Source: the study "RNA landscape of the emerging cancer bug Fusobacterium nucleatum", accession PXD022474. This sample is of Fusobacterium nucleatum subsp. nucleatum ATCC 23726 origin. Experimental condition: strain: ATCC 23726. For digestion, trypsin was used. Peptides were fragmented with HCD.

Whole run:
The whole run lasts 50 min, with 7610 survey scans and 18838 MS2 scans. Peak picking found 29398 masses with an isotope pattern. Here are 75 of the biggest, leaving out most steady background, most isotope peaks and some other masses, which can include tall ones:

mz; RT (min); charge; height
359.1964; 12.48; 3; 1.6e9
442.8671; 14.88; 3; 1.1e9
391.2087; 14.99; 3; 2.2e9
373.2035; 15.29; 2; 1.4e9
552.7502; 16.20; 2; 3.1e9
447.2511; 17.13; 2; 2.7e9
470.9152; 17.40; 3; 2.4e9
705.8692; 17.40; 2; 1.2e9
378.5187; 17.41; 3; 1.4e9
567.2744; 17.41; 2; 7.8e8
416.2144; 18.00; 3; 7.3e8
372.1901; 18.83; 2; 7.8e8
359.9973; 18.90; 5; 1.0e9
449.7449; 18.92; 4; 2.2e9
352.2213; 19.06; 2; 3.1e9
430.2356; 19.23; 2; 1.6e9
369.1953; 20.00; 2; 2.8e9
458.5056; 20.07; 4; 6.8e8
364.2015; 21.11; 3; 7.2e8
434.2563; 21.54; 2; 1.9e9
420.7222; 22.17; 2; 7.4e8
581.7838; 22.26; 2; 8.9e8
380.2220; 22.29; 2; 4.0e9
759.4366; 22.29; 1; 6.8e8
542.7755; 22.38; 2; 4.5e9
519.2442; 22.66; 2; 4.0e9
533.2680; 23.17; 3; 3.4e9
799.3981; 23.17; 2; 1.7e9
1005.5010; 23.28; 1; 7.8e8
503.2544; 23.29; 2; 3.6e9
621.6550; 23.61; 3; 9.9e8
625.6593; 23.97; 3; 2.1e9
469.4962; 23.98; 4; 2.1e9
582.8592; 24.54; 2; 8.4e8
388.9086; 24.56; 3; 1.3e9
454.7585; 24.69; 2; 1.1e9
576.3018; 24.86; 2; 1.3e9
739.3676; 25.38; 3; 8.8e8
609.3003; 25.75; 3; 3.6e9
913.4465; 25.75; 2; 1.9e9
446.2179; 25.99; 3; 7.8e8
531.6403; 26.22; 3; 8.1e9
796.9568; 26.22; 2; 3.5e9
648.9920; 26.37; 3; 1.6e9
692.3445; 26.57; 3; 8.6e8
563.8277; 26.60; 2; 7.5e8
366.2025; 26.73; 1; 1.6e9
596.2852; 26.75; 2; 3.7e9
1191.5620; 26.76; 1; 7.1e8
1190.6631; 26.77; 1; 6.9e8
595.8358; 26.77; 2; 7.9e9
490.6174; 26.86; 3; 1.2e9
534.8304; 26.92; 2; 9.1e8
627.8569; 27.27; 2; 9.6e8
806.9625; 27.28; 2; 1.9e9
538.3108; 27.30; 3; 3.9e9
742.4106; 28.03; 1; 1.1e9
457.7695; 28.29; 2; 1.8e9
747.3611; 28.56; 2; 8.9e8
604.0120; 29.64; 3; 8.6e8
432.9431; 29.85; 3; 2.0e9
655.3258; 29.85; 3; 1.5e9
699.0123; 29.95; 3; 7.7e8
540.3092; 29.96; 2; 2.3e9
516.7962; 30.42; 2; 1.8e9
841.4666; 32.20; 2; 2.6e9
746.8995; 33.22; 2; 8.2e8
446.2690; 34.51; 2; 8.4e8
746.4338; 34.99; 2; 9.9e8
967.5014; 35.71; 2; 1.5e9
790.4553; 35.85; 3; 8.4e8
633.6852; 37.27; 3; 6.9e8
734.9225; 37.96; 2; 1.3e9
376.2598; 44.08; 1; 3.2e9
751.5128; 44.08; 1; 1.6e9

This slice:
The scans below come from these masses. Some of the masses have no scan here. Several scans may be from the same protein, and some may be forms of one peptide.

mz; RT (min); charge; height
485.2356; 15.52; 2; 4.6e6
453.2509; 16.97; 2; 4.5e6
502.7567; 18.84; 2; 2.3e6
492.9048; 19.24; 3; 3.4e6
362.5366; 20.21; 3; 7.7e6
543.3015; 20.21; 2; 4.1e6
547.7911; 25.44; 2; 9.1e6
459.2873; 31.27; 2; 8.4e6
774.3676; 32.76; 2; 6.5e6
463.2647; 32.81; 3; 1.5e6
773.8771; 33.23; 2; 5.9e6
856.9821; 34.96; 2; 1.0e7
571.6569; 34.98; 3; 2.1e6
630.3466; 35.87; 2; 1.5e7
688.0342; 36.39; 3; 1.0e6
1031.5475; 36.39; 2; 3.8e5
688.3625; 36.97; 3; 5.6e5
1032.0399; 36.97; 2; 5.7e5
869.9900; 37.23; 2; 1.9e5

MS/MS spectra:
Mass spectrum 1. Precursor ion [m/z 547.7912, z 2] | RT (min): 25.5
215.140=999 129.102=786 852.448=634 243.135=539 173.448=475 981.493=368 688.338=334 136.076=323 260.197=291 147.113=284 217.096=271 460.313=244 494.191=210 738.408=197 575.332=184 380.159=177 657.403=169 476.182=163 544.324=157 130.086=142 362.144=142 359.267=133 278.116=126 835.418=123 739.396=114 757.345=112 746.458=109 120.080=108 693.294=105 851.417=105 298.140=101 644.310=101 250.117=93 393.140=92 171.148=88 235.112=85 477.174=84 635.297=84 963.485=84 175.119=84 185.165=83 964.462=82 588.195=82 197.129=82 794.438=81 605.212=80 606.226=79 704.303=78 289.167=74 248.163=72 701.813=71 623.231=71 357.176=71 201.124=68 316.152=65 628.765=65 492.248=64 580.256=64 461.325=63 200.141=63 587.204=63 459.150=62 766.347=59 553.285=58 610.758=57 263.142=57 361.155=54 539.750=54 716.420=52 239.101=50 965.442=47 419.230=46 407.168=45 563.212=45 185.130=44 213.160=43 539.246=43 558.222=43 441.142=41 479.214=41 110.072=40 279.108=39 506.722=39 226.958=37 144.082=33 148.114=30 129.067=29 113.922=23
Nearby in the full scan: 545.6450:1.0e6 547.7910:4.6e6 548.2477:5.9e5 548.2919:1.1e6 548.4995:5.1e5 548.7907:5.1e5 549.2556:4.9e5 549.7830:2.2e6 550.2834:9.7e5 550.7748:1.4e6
Best hit: IENYDTVLK
Match probability: 99%
Protein: Coenzyme A biosynthesis bifunctional protein CoaBC (coaBC, D5RBN0)
Peak identities: {"y1-18": 129.10, "y1-17": 130.09, "Imm-Y": 136.08, "y1": 147.11, "y1 M+1": 148.11, "a2": 215.14, "b2": 243.14, "y2": 260.20, "internal-DTV-18": 298.14, "internal-DTV": 316.15, "b3": 357.18, "y3": 359.27, "internal-NYD": 393.14, "y4": 460.31, "internal-YDTV": 479.21, "internal-NYDT": 494.19, "y5": 575.33, "y6": 738.41, "y7-17": 835.42, "y7": 852.45, "y8-18": 963.49, "y8-17": 964.46, "y8": 981.49}

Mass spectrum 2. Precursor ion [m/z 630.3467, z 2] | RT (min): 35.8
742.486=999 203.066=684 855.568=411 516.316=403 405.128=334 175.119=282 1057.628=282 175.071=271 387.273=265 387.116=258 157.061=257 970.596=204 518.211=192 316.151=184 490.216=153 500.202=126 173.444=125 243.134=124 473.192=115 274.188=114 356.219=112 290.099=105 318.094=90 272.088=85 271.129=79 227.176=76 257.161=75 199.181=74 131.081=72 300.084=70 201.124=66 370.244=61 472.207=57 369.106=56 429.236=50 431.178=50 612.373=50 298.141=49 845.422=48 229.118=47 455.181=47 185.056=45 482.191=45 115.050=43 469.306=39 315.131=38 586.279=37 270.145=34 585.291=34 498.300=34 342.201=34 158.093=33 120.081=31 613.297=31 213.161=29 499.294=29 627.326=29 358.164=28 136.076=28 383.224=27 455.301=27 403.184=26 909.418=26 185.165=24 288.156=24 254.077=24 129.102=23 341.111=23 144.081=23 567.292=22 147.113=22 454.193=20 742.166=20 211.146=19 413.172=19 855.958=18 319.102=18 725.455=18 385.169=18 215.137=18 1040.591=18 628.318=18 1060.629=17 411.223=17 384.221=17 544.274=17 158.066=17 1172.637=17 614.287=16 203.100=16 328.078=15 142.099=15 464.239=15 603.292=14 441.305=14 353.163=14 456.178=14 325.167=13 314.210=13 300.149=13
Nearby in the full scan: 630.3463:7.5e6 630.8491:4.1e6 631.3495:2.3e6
Best hit: SDSDLILELVR
Match probability: 99%
Protein: Coenzyme A biosynthesis bifunctional protein CoaBC (coaBC, D5RBN0)
Peak identities: {"y1-17": 158.09, "a2": 175.07, "y1": 175.12, "b2-18": 185.06, "internal-LV-28": 185.17, "internal-LI-28": 199.18, "internal-DL-28": 201.12, "b2": 203.07, "internal-LV": 213.16, "internal-LI": 227.18, "internal-DL": 229.12, "internal-LE": 243.13, "y2-17": 257.16, "b3-18": 272.09, "y2": 274.19, "b3": 290.10, "internal-SDL-18": 298.14, "internal-DSD-18": 300.08, "internal-SDL": 316.15, "internal-DSD": 318.09, "internal-DLI": 342.20, "internal-ILE": 356.22, "y3-17": 370.24, "b4-18": 387.12, "y3": 387.27, "b4": 405.13, "internal-SDLI": 429.24, "internal-DSDL": 431.18, "internal-LILE": 469.31, "a5": 490.22, "y4-18": 498.30, "y4-17": 499.29, "b5-18": 500.20, "y4": 516.32, "b5": 518.21, "y5-17": 612.37, "y6-17": 725.46, "y6": 742.49, "y7": 855.57, "y8": 970.60, "y9": 1057.63}

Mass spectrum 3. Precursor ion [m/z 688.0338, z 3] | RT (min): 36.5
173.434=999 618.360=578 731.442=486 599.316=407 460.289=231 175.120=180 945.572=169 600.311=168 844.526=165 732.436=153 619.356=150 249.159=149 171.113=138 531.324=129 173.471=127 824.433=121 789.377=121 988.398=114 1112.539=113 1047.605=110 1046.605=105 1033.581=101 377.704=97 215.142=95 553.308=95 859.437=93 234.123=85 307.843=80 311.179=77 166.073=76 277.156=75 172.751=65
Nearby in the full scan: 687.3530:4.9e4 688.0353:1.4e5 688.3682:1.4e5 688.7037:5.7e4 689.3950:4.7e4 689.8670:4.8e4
Best hit: VANGIADDM[+15.9949]LTTIISAVSVR
Match probability: 75%
Competing matches: VANGIADDM[+15.9949]LTTILSAVSVR (15%)
The I/L forms fit the peaks equally well.
Protein: Coenzyme A biosynthesis bifunctional protein CoaBC (coaBC, D5RBN0)
Peak identities (first sequence): {"b2": 171.11, "y1": 175.12, "y4": 460.29, "y5": 531.32, "y6": 618.36, "y7": 731.44, "y8": 844.53, "y9": 945.57, "y10": 1046.61, "y10 M+1": 1047.61}

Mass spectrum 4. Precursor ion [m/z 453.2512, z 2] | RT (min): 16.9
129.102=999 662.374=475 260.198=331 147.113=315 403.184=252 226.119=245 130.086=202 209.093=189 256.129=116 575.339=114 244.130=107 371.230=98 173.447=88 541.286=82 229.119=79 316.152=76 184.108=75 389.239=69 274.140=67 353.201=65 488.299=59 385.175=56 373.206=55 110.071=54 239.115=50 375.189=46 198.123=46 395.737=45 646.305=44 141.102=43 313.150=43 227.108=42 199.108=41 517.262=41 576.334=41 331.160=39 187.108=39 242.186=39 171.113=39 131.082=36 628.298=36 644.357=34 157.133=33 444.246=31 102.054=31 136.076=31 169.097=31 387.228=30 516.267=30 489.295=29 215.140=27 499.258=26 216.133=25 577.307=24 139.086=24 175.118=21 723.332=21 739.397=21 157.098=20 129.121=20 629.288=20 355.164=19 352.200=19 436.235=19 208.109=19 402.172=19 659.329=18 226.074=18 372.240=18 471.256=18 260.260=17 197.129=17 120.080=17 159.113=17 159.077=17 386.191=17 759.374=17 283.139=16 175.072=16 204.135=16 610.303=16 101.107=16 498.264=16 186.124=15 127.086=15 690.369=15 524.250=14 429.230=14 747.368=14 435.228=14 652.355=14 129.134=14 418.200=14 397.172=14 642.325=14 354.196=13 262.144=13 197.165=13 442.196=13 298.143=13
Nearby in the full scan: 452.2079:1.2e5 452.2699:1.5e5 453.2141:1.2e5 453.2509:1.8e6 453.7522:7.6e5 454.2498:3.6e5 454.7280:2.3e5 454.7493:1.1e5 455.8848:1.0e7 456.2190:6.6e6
Best hit: DKSSVEIK
Match probability: 98%
Protein: Coenzyme A biosynthesis bifunctional protein CoaBC (coaBC, D5RBN0)
Peak identities: {"Imm-K": 101.11, "Imm-E": 102.05, "y1-18": 129.10, "y1-17": 130.09, "y1": 147.11, "internal-SV-28": 159.11, "internal-SV-18": 169.10, "internal-SS": 175.07, "internal-SV": 187.11, "a2": 216.13, "b2-18": 226.12, "internal-VE": 229.12, "y2-18": 242.19, "b2": 244.13, "internal-SSV-18": 256.13, "y2": 260.20, "internal-SSV": 274.14, "b3-18": 313.15, "internal-SVE": 316.15, "b3": 331.16, "y3-18": 371.23, "y7-17(2+)": 387.23, "y3": 389.24, "y7(2+)": 395.74, "internal-SSVE": 403.18, "b4": 418.20, "precursor-18(2+)": 444.25, "y4": 488.30, "b5-18": 499.26, "b5": 517.26, "y5": 575.34, "b6-18": 628.30, "b6-17": 629.29, "y6-18": 644.36, "b6": 646.31, "y6": 662.37, "b7": 759.37}

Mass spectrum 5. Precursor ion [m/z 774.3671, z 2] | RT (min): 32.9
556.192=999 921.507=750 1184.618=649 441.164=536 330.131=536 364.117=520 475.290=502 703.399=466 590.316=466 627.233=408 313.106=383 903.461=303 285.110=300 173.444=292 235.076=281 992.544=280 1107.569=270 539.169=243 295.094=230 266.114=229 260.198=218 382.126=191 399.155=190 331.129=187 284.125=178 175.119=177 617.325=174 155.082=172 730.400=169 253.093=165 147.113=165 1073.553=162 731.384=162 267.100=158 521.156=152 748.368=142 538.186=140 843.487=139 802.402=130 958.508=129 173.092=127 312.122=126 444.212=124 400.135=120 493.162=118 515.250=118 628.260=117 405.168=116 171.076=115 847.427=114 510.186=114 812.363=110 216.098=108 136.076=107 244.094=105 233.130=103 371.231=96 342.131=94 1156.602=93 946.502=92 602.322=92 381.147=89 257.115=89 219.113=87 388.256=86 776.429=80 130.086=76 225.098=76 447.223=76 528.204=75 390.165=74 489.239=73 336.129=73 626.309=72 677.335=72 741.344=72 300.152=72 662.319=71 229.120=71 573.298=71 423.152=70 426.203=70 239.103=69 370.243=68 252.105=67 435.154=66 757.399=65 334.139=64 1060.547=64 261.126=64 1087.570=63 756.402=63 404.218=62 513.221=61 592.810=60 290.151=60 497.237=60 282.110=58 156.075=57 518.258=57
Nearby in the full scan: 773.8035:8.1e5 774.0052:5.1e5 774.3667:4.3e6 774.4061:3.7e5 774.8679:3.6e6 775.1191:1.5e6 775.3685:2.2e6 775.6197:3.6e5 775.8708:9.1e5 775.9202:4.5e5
Best hit: M[+15.9949]SEPEDIIAEIER
Match probability: 90%
Protein: Coenzyme A biosynthesis bifunctional protein CoaBC (coaBC, D5RBN0)
Peak identities: {"b2-64": 171.08, "y1": 175.12, "b2": 235.08, "a3": 336.13, "b3": 364.12, "y10(2+)": 592.81, "y5": 617.33, "y6": 730.40, "y7": 843.49, "y8": 958.51, "y9": 1087.57, "y10": 1184.62}
Likely also present: DHM[+15.9949]ILDALTDAYHNIHM[+15.9949]GITAENIAER [z=4] - b2 253.09, y5 602.32, y7 802.40, b7 812.36, y10 1073.55

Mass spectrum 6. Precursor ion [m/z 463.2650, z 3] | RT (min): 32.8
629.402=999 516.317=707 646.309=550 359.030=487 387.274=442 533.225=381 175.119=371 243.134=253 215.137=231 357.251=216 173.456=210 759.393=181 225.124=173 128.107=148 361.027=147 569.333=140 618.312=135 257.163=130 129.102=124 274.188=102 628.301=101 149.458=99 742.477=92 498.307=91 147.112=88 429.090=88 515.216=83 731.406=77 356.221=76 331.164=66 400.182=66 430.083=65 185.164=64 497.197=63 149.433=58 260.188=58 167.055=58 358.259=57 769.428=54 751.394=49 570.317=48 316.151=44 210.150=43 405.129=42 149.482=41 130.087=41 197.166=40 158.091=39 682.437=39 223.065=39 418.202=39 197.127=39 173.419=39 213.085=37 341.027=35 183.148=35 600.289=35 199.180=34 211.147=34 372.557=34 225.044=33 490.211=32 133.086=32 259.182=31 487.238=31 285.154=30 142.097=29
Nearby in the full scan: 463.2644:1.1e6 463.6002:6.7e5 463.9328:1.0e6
Compared with scan 2, this peptide measures about 128.09 Da heavier. Shared peaks include that scan's y1, y2, y3, y4 and y6. Moved by the same mass: that scan's b2 to 331.16 (b3 here), b3 to 418.20 (b4 here), b4 to 533.23 (b5 here), b5 to 646.31 (b6 here).
Best hit: KSDSDLILELVR
Match probability: 99%
Protein: Coenzyme A biosynthesis bifunctional protein CoaBC (coaBC, D5RBN0)
Peak identities: {"y1-17": 158.09, "y1": 175.12, "internal-LE-18": 225.12, "internal-LE": 243.13, "y2-17": 257.16, "y2": 274.19, "internal-SDL": 316.15, "b3": 331.16, "internal-ILE": 356.22, "y3": 387.27, "b4-18": 400.18, "internal-SDSD": 405.13, "b4": 418.20, "y4-18": 498.31, "b5-18": 515.22, "y4": 516.32, "b5": 533.23, "a6": 618.31, "b6-18": 628.30, "y5": 629.40, "b6": 646.31, "y6": 742.48, "b7": 759.39}

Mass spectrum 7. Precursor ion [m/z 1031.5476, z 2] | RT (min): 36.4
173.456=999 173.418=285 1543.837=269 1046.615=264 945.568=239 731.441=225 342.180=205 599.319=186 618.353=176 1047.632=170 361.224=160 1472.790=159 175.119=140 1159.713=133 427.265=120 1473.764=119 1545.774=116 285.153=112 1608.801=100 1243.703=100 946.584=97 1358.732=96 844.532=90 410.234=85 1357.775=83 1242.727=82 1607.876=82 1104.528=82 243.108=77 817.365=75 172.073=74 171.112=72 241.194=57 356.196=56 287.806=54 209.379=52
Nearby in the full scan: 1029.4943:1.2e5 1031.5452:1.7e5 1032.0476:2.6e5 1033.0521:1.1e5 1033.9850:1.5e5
Best hit: VANGIADDM[+15.9949]LTTIISAVSVR
Match probability: 85%
Competing matches: VANGIADDM[+15.9949]LTTILSAVSVR (15%)
The I/L forms fit the peaks equally well.
Protein: Coenzyme A biosynthesis bifunctional protein CoaBC (coaBC, D5RBN0)
Peak identities (first sequence): {"b2": 171.11, "y1": 175.12, "internal-ANG": 243.11, "b3": 285.15, "b4": 342.18, "y3": 361.22, "y6": 618.35, "y7": 731.44, "y8": 844.53, "y9": 945.57, "y10": 1046.62, "y11": 1159.71, "y13-64": 1357.78, "y14-64": 1472.79, "y15-64": 1543.84}

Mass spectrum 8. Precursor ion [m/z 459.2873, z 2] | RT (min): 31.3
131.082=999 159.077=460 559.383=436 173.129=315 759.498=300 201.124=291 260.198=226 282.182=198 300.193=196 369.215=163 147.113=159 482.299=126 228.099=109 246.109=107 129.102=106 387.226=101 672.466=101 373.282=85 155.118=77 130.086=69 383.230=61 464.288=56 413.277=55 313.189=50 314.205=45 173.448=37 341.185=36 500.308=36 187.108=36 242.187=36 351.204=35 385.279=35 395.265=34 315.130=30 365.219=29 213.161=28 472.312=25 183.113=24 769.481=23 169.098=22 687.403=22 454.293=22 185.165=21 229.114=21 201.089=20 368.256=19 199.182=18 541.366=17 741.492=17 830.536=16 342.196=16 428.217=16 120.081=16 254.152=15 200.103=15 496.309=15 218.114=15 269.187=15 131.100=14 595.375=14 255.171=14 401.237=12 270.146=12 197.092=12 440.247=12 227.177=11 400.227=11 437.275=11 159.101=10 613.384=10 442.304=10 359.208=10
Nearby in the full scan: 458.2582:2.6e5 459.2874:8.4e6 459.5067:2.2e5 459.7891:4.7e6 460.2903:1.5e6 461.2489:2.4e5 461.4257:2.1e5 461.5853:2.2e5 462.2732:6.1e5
Best hit: SASIVSLLK
Match probability: 99%
Protein: Coenzyme A biosynthesis bifunctional protein CoaBC (coaBC, D5RBN0)
Peak identities: {"y1-18": 129.10, "y1-17": 130.09, "a2": 131.08, "y1": 147.11, "b2": 159.08, "internal-VS-18": 169.10, "internal-SI-28": 173.13, "internal-SI-18": 183.11, "internal-IV-28": 185.17, "internal-VS": 187.11, "internal-LL-28": 199.18, "internal-SI": 201.12, "internal-IV": 213.16, "a3": 218.11, "internal-LL": 227.18, "b3-18": 228.10, "y2-18": 242.19, "b3": 246.11, "y2": 260.20, "internal-SIV-18": 282.18, "internal-SIV": 300.19, "b4-18": 341.19, "y3": 373.28, "internal-SIVS": 387.23, "internal-IVSL": 413.28, "b5-18": 440.25, "y4-18": 442.30, "y5-18": 541.37, "y5": 559.38, "y6": 672.47, "y7-18": 741.49, "y7": 759.50, "y8": 830.54}

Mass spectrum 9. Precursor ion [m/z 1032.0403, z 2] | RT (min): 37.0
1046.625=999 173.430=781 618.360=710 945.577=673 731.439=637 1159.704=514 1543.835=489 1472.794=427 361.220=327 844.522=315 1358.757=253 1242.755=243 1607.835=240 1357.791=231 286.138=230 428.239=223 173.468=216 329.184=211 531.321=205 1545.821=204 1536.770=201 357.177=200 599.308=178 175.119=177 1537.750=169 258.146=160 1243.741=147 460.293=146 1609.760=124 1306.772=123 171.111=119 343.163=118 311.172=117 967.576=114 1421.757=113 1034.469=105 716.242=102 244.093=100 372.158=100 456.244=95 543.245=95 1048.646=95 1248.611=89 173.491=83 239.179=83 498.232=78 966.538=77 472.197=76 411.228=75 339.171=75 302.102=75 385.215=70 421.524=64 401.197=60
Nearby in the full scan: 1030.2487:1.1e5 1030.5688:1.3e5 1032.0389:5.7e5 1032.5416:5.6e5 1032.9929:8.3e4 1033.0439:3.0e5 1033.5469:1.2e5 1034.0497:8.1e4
Compared with scan 7, this peptide measures about 0.99 Da heavier. Recurring here: scan 7's y1, y3, y6, y7, y8, y9, y10 and y11. Moved by the same mass: that scan's b3 to 286.14, b4 to 343.16.
Best hit: VAN[+0.9840]GIADDM[+15.9949]LTTIISAVSVR
Match probability: 90%
Competing matches: VAN[+0.9840]GIADDM[+15.9949]LTTILSAVSVR (5%)
The I/L forms fit the peaks equally well.
Protein: Coenzyme A biosynthesis bifunctional protein CoaBC (coaBC, D5RBN0)
Peak identities (first sequence): {"b2": 171.11, "y1": 175.12, "internal-AN[+0.9840]G": 244.09, "a3": 258.15, "b3": 286.14, "b4": 343.16, "internal-AN[+0.9840]GI": 357.18, "y3": 361.22, "b5": 456.24, "y4": 460.29, "y5": 531.32, "y6": 618.36, "y7": 731.44, "y8": 844.52, "y9": 945.58, "y10": 1046.63, "y11": 1159.70, "y13": 1421.76, "y14-64": 1472.79, "y14": 1536.77, "y15-64": 1543.84, "y15": 1607.84}

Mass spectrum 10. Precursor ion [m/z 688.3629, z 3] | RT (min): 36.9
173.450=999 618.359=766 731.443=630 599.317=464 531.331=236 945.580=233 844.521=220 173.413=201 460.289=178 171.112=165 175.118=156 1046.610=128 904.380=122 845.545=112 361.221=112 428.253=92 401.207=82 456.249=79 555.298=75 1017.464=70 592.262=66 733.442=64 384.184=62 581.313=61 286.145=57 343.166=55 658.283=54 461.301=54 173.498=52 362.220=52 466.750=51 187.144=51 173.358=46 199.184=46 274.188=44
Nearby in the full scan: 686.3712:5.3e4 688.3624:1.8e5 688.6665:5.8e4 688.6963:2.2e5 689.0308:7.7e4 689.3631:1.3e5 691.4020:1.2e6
Same neutral mass as scan 9, at another charge and at about the same time. The peaks in common include that scan's y3, y4, y5, y6, y7, y8, y9 and y10.
Best hit: VAN[+0.9840]GIADDM[+15.9949]LTTIISAVSVR
Match probability: 90%
Competing matches: VAN[+0.9840]GIADDM[+15.9949]LTTILSAVSVR (5%)
The I/L forms fit the peaks equally well.
Protein: Coenzyme A biosynthesis bifunctional protein CoaBC (coaBC, D5RBN0)
Peak identities (first sequence): {"b2": 171.11, "y1": 175.12, "y2": 274.19, "b3": 286.15, "b4": 343.17, "y3": 361.22, "a5": 428.25, "b5": 456.25, "y4": 460.29, "y5": 531.33, "y6": 618.36, "y7": 731.44, "y8": 844.52, "b9": 904.38, "y9": 945.58, "b10": 1017.46, "y10": 1046.61}

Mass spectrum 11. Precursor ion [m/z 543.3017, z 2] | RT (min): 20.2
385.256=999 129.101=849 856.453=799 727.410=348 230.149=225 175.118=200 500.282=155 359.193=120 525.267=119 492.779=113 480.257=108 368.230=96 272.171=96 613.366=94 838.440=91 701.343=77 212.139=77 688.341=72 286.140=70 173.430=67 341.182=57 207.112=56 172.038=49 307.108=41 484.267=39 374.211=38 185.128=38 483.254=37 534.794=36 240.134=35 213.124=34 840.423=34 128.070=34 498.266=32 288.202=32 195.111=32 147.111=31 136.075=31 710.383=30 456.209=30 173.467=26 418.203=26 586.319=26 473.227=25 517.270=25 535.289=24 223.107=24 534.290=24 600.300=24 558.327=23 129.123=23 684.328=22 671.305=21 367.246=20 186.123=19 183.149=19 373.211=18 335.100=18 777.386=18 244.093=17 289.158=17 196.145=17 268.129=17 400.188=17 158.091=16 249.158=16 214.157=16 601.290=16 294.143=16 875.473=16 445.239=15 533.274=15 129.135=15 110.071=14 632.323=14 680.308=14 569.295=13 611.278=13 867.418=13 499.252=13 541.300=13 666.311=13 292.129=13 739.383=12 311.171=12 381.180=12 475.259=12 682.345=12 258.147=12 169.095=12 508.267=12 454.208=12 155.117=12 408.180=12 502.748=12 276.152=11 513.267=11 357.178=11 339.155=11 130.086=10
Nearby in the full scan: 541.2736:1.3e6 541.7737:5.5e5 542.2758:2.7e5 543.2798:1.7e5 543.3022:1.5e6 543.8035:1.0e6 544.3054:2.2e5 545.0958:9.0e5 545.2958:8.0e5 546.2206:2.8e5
Best hit: TKENIDPIR
Match probability: 99%
Protein: Coenzyme A biosynthesis bifunctional protein CoaBC (coaBC, D5RBN0)
Peak identities: {"y1-17": 158.09, "y1": 175.12, "b2-18": 212.14, "b2-17": 213.12, "b2": 230.15, "internal-KE-18": 240.13, "internal-EN": 244.09, "internal-KE": 258.15, "y2": 288.20, "b3-18": 341.18, "internal-ENI": 357.18, "b3": 359.19, "y3-18": 367.25, "y3-17": 368.23, "y3": 385.26, "b4-17": 456.21, "y4-17": 483.25, "y8-17(2+)": 484.27, "y8(2+)": 492.78, "y4": 500.28, "precursor-18(2+)": 534.29, "a5": 558.33, "b5-17": 569.30, "b5": 586.32, "y5": 613.37, "b6-17": 684.33, "b6": 701.34, "y6-17": 710.38, "y6": 727.41, "y7-18": 838.44, "y7": 856.45}

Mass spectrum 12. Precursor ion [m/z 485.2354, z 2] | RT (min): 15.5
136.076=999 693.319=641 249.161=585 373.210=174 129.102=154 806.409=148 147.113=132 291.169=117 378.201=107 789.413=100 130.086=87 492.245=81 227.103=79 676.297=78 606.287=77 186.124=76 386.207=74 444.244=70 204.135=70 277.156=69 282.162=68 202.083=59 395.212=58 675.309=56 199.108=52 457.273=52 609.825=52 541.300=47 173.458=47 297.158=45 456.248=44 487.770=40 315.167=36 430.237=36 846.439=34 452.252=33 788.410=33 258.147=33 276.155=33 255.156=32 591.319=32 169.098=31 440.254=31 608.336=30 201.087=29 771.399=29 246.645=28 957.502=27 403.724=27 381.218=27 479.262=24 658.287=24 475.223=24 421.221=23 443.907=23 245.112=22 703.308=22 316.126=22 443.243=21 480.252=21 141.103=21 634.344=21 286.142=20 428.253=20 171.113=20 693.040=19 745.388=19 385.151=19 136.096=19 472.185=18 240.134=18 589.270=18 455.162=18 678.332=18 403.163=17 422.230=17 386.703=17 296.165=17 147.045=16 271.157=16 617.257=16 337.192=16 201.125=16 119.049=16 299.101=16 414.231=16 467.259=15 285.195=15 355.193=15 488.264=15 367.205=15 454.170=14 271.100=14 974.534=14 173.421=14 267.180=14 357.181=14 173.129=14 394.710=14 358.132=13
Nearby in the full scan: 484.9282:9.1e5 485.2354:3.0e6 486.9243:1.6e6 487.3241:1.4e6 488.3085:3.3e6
Best hit: YLSNNSSGK
Match probability: 99%
Protein: Coenzyme A biosynthesis bifunctional protein CoaBC (coaBC, D5RBN0)
Peak identities: {"y1-18": 129.10, "y1-17": 130.09, "Imm-Y": 136.08, "y1": 147.11, "internal-LS-28": 173.13, "y2-18": 186.12, "internal-LS": 201.13, "internal-SN": 202.08, "y2": 204.14, "a2": 249.16, "b2": 277.16, "y3": 291.17, "internal-LSN-18": 297.16, "internal-LSN": 315.17, "internal-SNN": 316.13, "y4": 378.20, "y5-17": 475.22, "y5": 492.25, "y6": 606.29, "y7-18": 675.31, "y7-17": 676.30, "y7": 693.32, "y8": 806.41}

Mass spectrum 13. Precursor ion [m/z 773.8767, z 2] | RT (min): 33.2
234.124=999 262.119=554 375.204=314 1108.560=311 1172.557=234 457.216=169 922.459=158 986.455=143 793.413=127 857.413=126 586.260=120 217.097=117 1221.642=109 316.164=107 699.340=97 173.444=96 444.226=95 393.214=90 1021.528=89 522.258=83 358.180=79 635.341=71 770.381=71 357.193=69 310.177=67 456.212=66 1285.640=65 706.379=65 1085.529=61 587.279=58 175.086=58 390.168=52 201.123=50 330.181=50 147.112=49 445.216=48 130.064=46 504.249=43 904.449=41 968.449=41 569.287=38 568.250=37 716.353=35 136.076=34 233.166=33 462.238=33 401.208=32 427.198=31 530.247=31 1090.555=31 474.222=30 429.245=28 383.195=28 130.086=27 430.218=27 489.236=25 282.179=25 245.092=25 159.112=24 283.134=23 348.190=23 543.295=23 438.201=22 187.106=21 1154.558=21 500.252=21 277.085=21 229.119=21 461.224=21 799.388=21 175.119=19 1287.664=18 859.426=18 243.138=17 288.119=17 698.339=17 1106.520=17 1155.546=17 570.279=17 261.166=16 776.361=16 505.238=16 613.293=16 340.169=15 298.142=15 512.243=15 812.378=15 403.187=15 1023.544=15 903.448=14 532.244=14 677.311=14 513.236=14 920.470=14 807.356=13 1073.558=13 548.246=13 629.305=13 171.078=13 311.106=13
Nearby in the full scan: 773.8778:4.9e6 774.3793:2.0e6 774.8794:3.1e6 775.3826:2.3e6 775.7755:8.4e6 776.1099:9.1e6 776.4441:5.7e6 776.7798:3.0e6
Best hit: NFISVESALEM[+15.9949]YK
Match probability: 99%
Protein: Coenzyme A biosynthesis bifunctional protein CoaBC (coaBC, D5RBN0)
Peak identities: {"y1-17": 130.09, "Imm-Y": 136.08, "y1": 147.11, "internal-IS": 201.12, "internal-VE": 229.12, "a2": 234.12, "b2-17": 245.09, "b2": 262.12, "internal-EM[+15.9949]": 277.09, "internal-ESA": 288.12, "y2": 310.18, "internal-M[+15.9949]Y": 311.11, "b3-18": 357.19, "b3-17": 358.18, "b3": 375.20, "internal-LEM[+15.9949]": 390.17, "y3-64": 393.21, "internal-ESAL": 401.21, "internal-SVES": 403.19, "b4-18": 444.23, "b4-17": 445.22, "y3": 457.22, "b4": 462.24, "y4-64": 522.26, "b5-18": 543.30, "y4-18": 568.25, "y4": 586.26, "y5-64": 635.34, "y5": 699.34, "y6-64": 706.38, "y6": 770.38, "y7-64": 793.41, "y7": 857.41, "y8-64": 922.46, "y8-18": 968.45, "y8": 986.46, "y9-64": 1021.53, "y9": 1085.53, "b10": 1090.56, "y10-64": 1108.56, "y10-18": 1154.56, "y10-17": 1155.55, "y10": 1172.56, "y11-64": 1221.64, "y11": 1285.64}

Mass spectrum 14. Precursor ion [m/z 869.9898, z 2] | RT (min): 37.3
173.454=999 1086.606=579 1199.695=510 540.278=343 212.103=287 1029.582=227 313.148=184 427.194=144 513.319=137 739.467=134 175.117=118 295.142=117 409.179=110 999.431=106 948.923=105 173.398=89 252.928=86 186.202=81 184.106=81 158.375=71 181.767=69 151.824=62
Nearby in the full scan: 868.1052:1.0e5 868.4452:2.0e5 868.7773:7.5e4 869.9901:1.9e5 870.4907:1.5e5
Best hit: [+26.0157]-NATNIIGPLTLETLSR
Match probability: 40%
Protein: Coenzyme A biosynthesis bifunctional protein CoaBC (coaBC, D5RBN0), if the peptide is right
Peak identities: {"y1": 175.12, "a2": 184.11, "b2": 212.10, "b3-18": 295.14, "b3": 313.15, "b4-18": 409.18, "b4": 427.19, "b5": 540.28, "y9": 1029.58, "y10": 1086.61, "y11": 1199.70}

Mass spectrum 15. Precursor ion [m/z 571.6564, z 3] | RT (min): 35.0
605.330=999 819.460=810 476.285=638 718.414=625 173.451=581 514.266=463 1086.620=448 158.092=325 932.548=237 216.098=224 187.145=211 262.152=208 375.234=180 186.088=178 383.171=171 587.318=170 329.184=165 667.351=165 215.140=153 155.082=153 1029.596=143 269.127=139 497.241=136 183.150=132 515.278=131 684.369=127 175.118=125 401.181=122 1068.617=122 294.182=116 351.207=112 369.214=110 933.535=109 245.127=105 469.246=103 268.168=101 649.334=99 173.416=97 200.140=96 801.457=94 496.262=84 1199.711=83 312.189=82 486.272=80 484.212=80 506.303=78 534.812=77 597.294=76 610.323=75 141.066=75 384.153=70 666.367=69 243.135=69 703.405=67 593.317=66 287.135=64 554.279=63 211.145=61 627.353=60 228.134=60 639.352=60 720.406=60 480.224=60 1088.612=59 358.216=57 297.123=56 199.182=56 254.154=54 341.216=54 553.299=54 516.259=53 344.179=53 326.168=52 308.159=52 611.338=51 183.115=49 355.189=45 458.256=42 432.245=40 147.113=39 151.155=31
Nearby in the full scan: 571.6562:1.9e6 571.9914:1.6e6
Best hit: NATNIIGPLTLETLSR
Match probability: 99%
Protein: Coenzyme A biosynthesis bifunctional protein CoaBC (coaBC, D5RBN0)
Peak identities: {"internal-GP": 155.08, "a2": 158.09, "y1": 175.12, "internal-PL-28": 183.15, "b2": 186.09, "internal-LT-28": 187.15, "internal-NI-28": 200.14, "internal-PL": 211.15, "internal-LT": 215.14, "internal-TN": 216.10, "internal-NI": 228.13, "internal-LE": 243.14, "y2-17": 245.13, "y2": 262.15, "internal-IGP": 268.17, "b3-18": 269.13, "b3": 287.14, "internal-TNI": 329.18, "internal-GPLT": 369.21, "y3": 375.23, "b4-18": 383.17, "b4-17": 384.15, "b4": 401.18, "y8-17(2+)": 458.26, "y4": 476.29, "a5": 486.27, "b5-17": 497.24, "y9-18(2+)": 506.30, "b5": 514.27, "y10-18(2+)": 534.81, "y5-18": 587.32, "y5": 605.33, "b6-17": 610.32, "b6": 627.35, "b7-18": 666.37, "b7-17": 667.35, "b7": 684.37, "y6": 718.41, "y7-18": 801.46, "y7": 819.46, "y8": 932.55, "y9": 1029.60, "y10-18": 1068.62, "y10": 1086.62, "y11": 1199.71}

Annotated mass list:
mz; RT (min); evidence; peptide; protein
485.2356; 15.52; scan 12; YLSNNSSGK; coaBC
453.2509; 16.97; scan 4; DKSSVEIK; coaBC
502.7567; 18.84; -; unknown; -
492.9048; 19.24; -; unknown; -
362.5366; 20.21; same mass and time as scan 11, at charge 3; TKENIDPIR; coaBC
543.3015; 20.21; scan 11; TKENIDPIR; coaBC
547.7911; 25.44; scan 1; IENYDTVLK; coaBC
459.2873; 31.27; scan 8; SASIVSLLK; coaBC
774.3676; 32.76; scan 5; M[+15.9949]SEPEDIIAEIER; coaBC
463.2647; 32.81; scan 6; KSDSDLILELVR; coaBC
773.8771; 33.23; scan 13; NFISVESALEM[+15.9949]YK; coaBC
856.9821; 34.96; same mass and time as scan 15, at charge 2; NATNIIGPLTLETLSR; coaBC
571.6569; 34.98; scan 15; NATNIIGPLTLETLSR; coaBC
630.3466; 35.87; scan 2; SDSDLILELVR; coaBC
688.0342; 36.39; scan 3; VANGIADDM[+15.9949]LTTIISAVSVR (I or L uncertain); coaBC
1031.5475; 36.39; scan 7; VANGIADDM[+15.9949]LTTIISAVSVR; coaBC
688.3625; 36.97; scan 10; VAN[+0.9840]GIADDM[+15.9949]LTTIISAVSVR; coaBC
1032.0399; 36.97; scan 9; VAN[+0.9840]GIADDM[+15.9949]LTTIISAVSVR; coaBC
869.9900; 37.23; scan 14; [+26.0157]-NATNIIGPLTLETLSR (only a guess); coaBC, if the peptide is right

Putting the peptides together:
- Scans 1, 2, 3, 4, 5, 6, 7, 8, 9, 10, 11, 12, 13 and 15: 11 peptides of Coenzyme A biosynthesis bifunctional protein CoaBC (coaBC, D5RBN0). These scans cover residues 17-25, 38-53, 94-113, 164-176, 183-191, 202-219, 252-264, 297-308 and 372-379 of its 404 residues. Scan 14 may belong here too.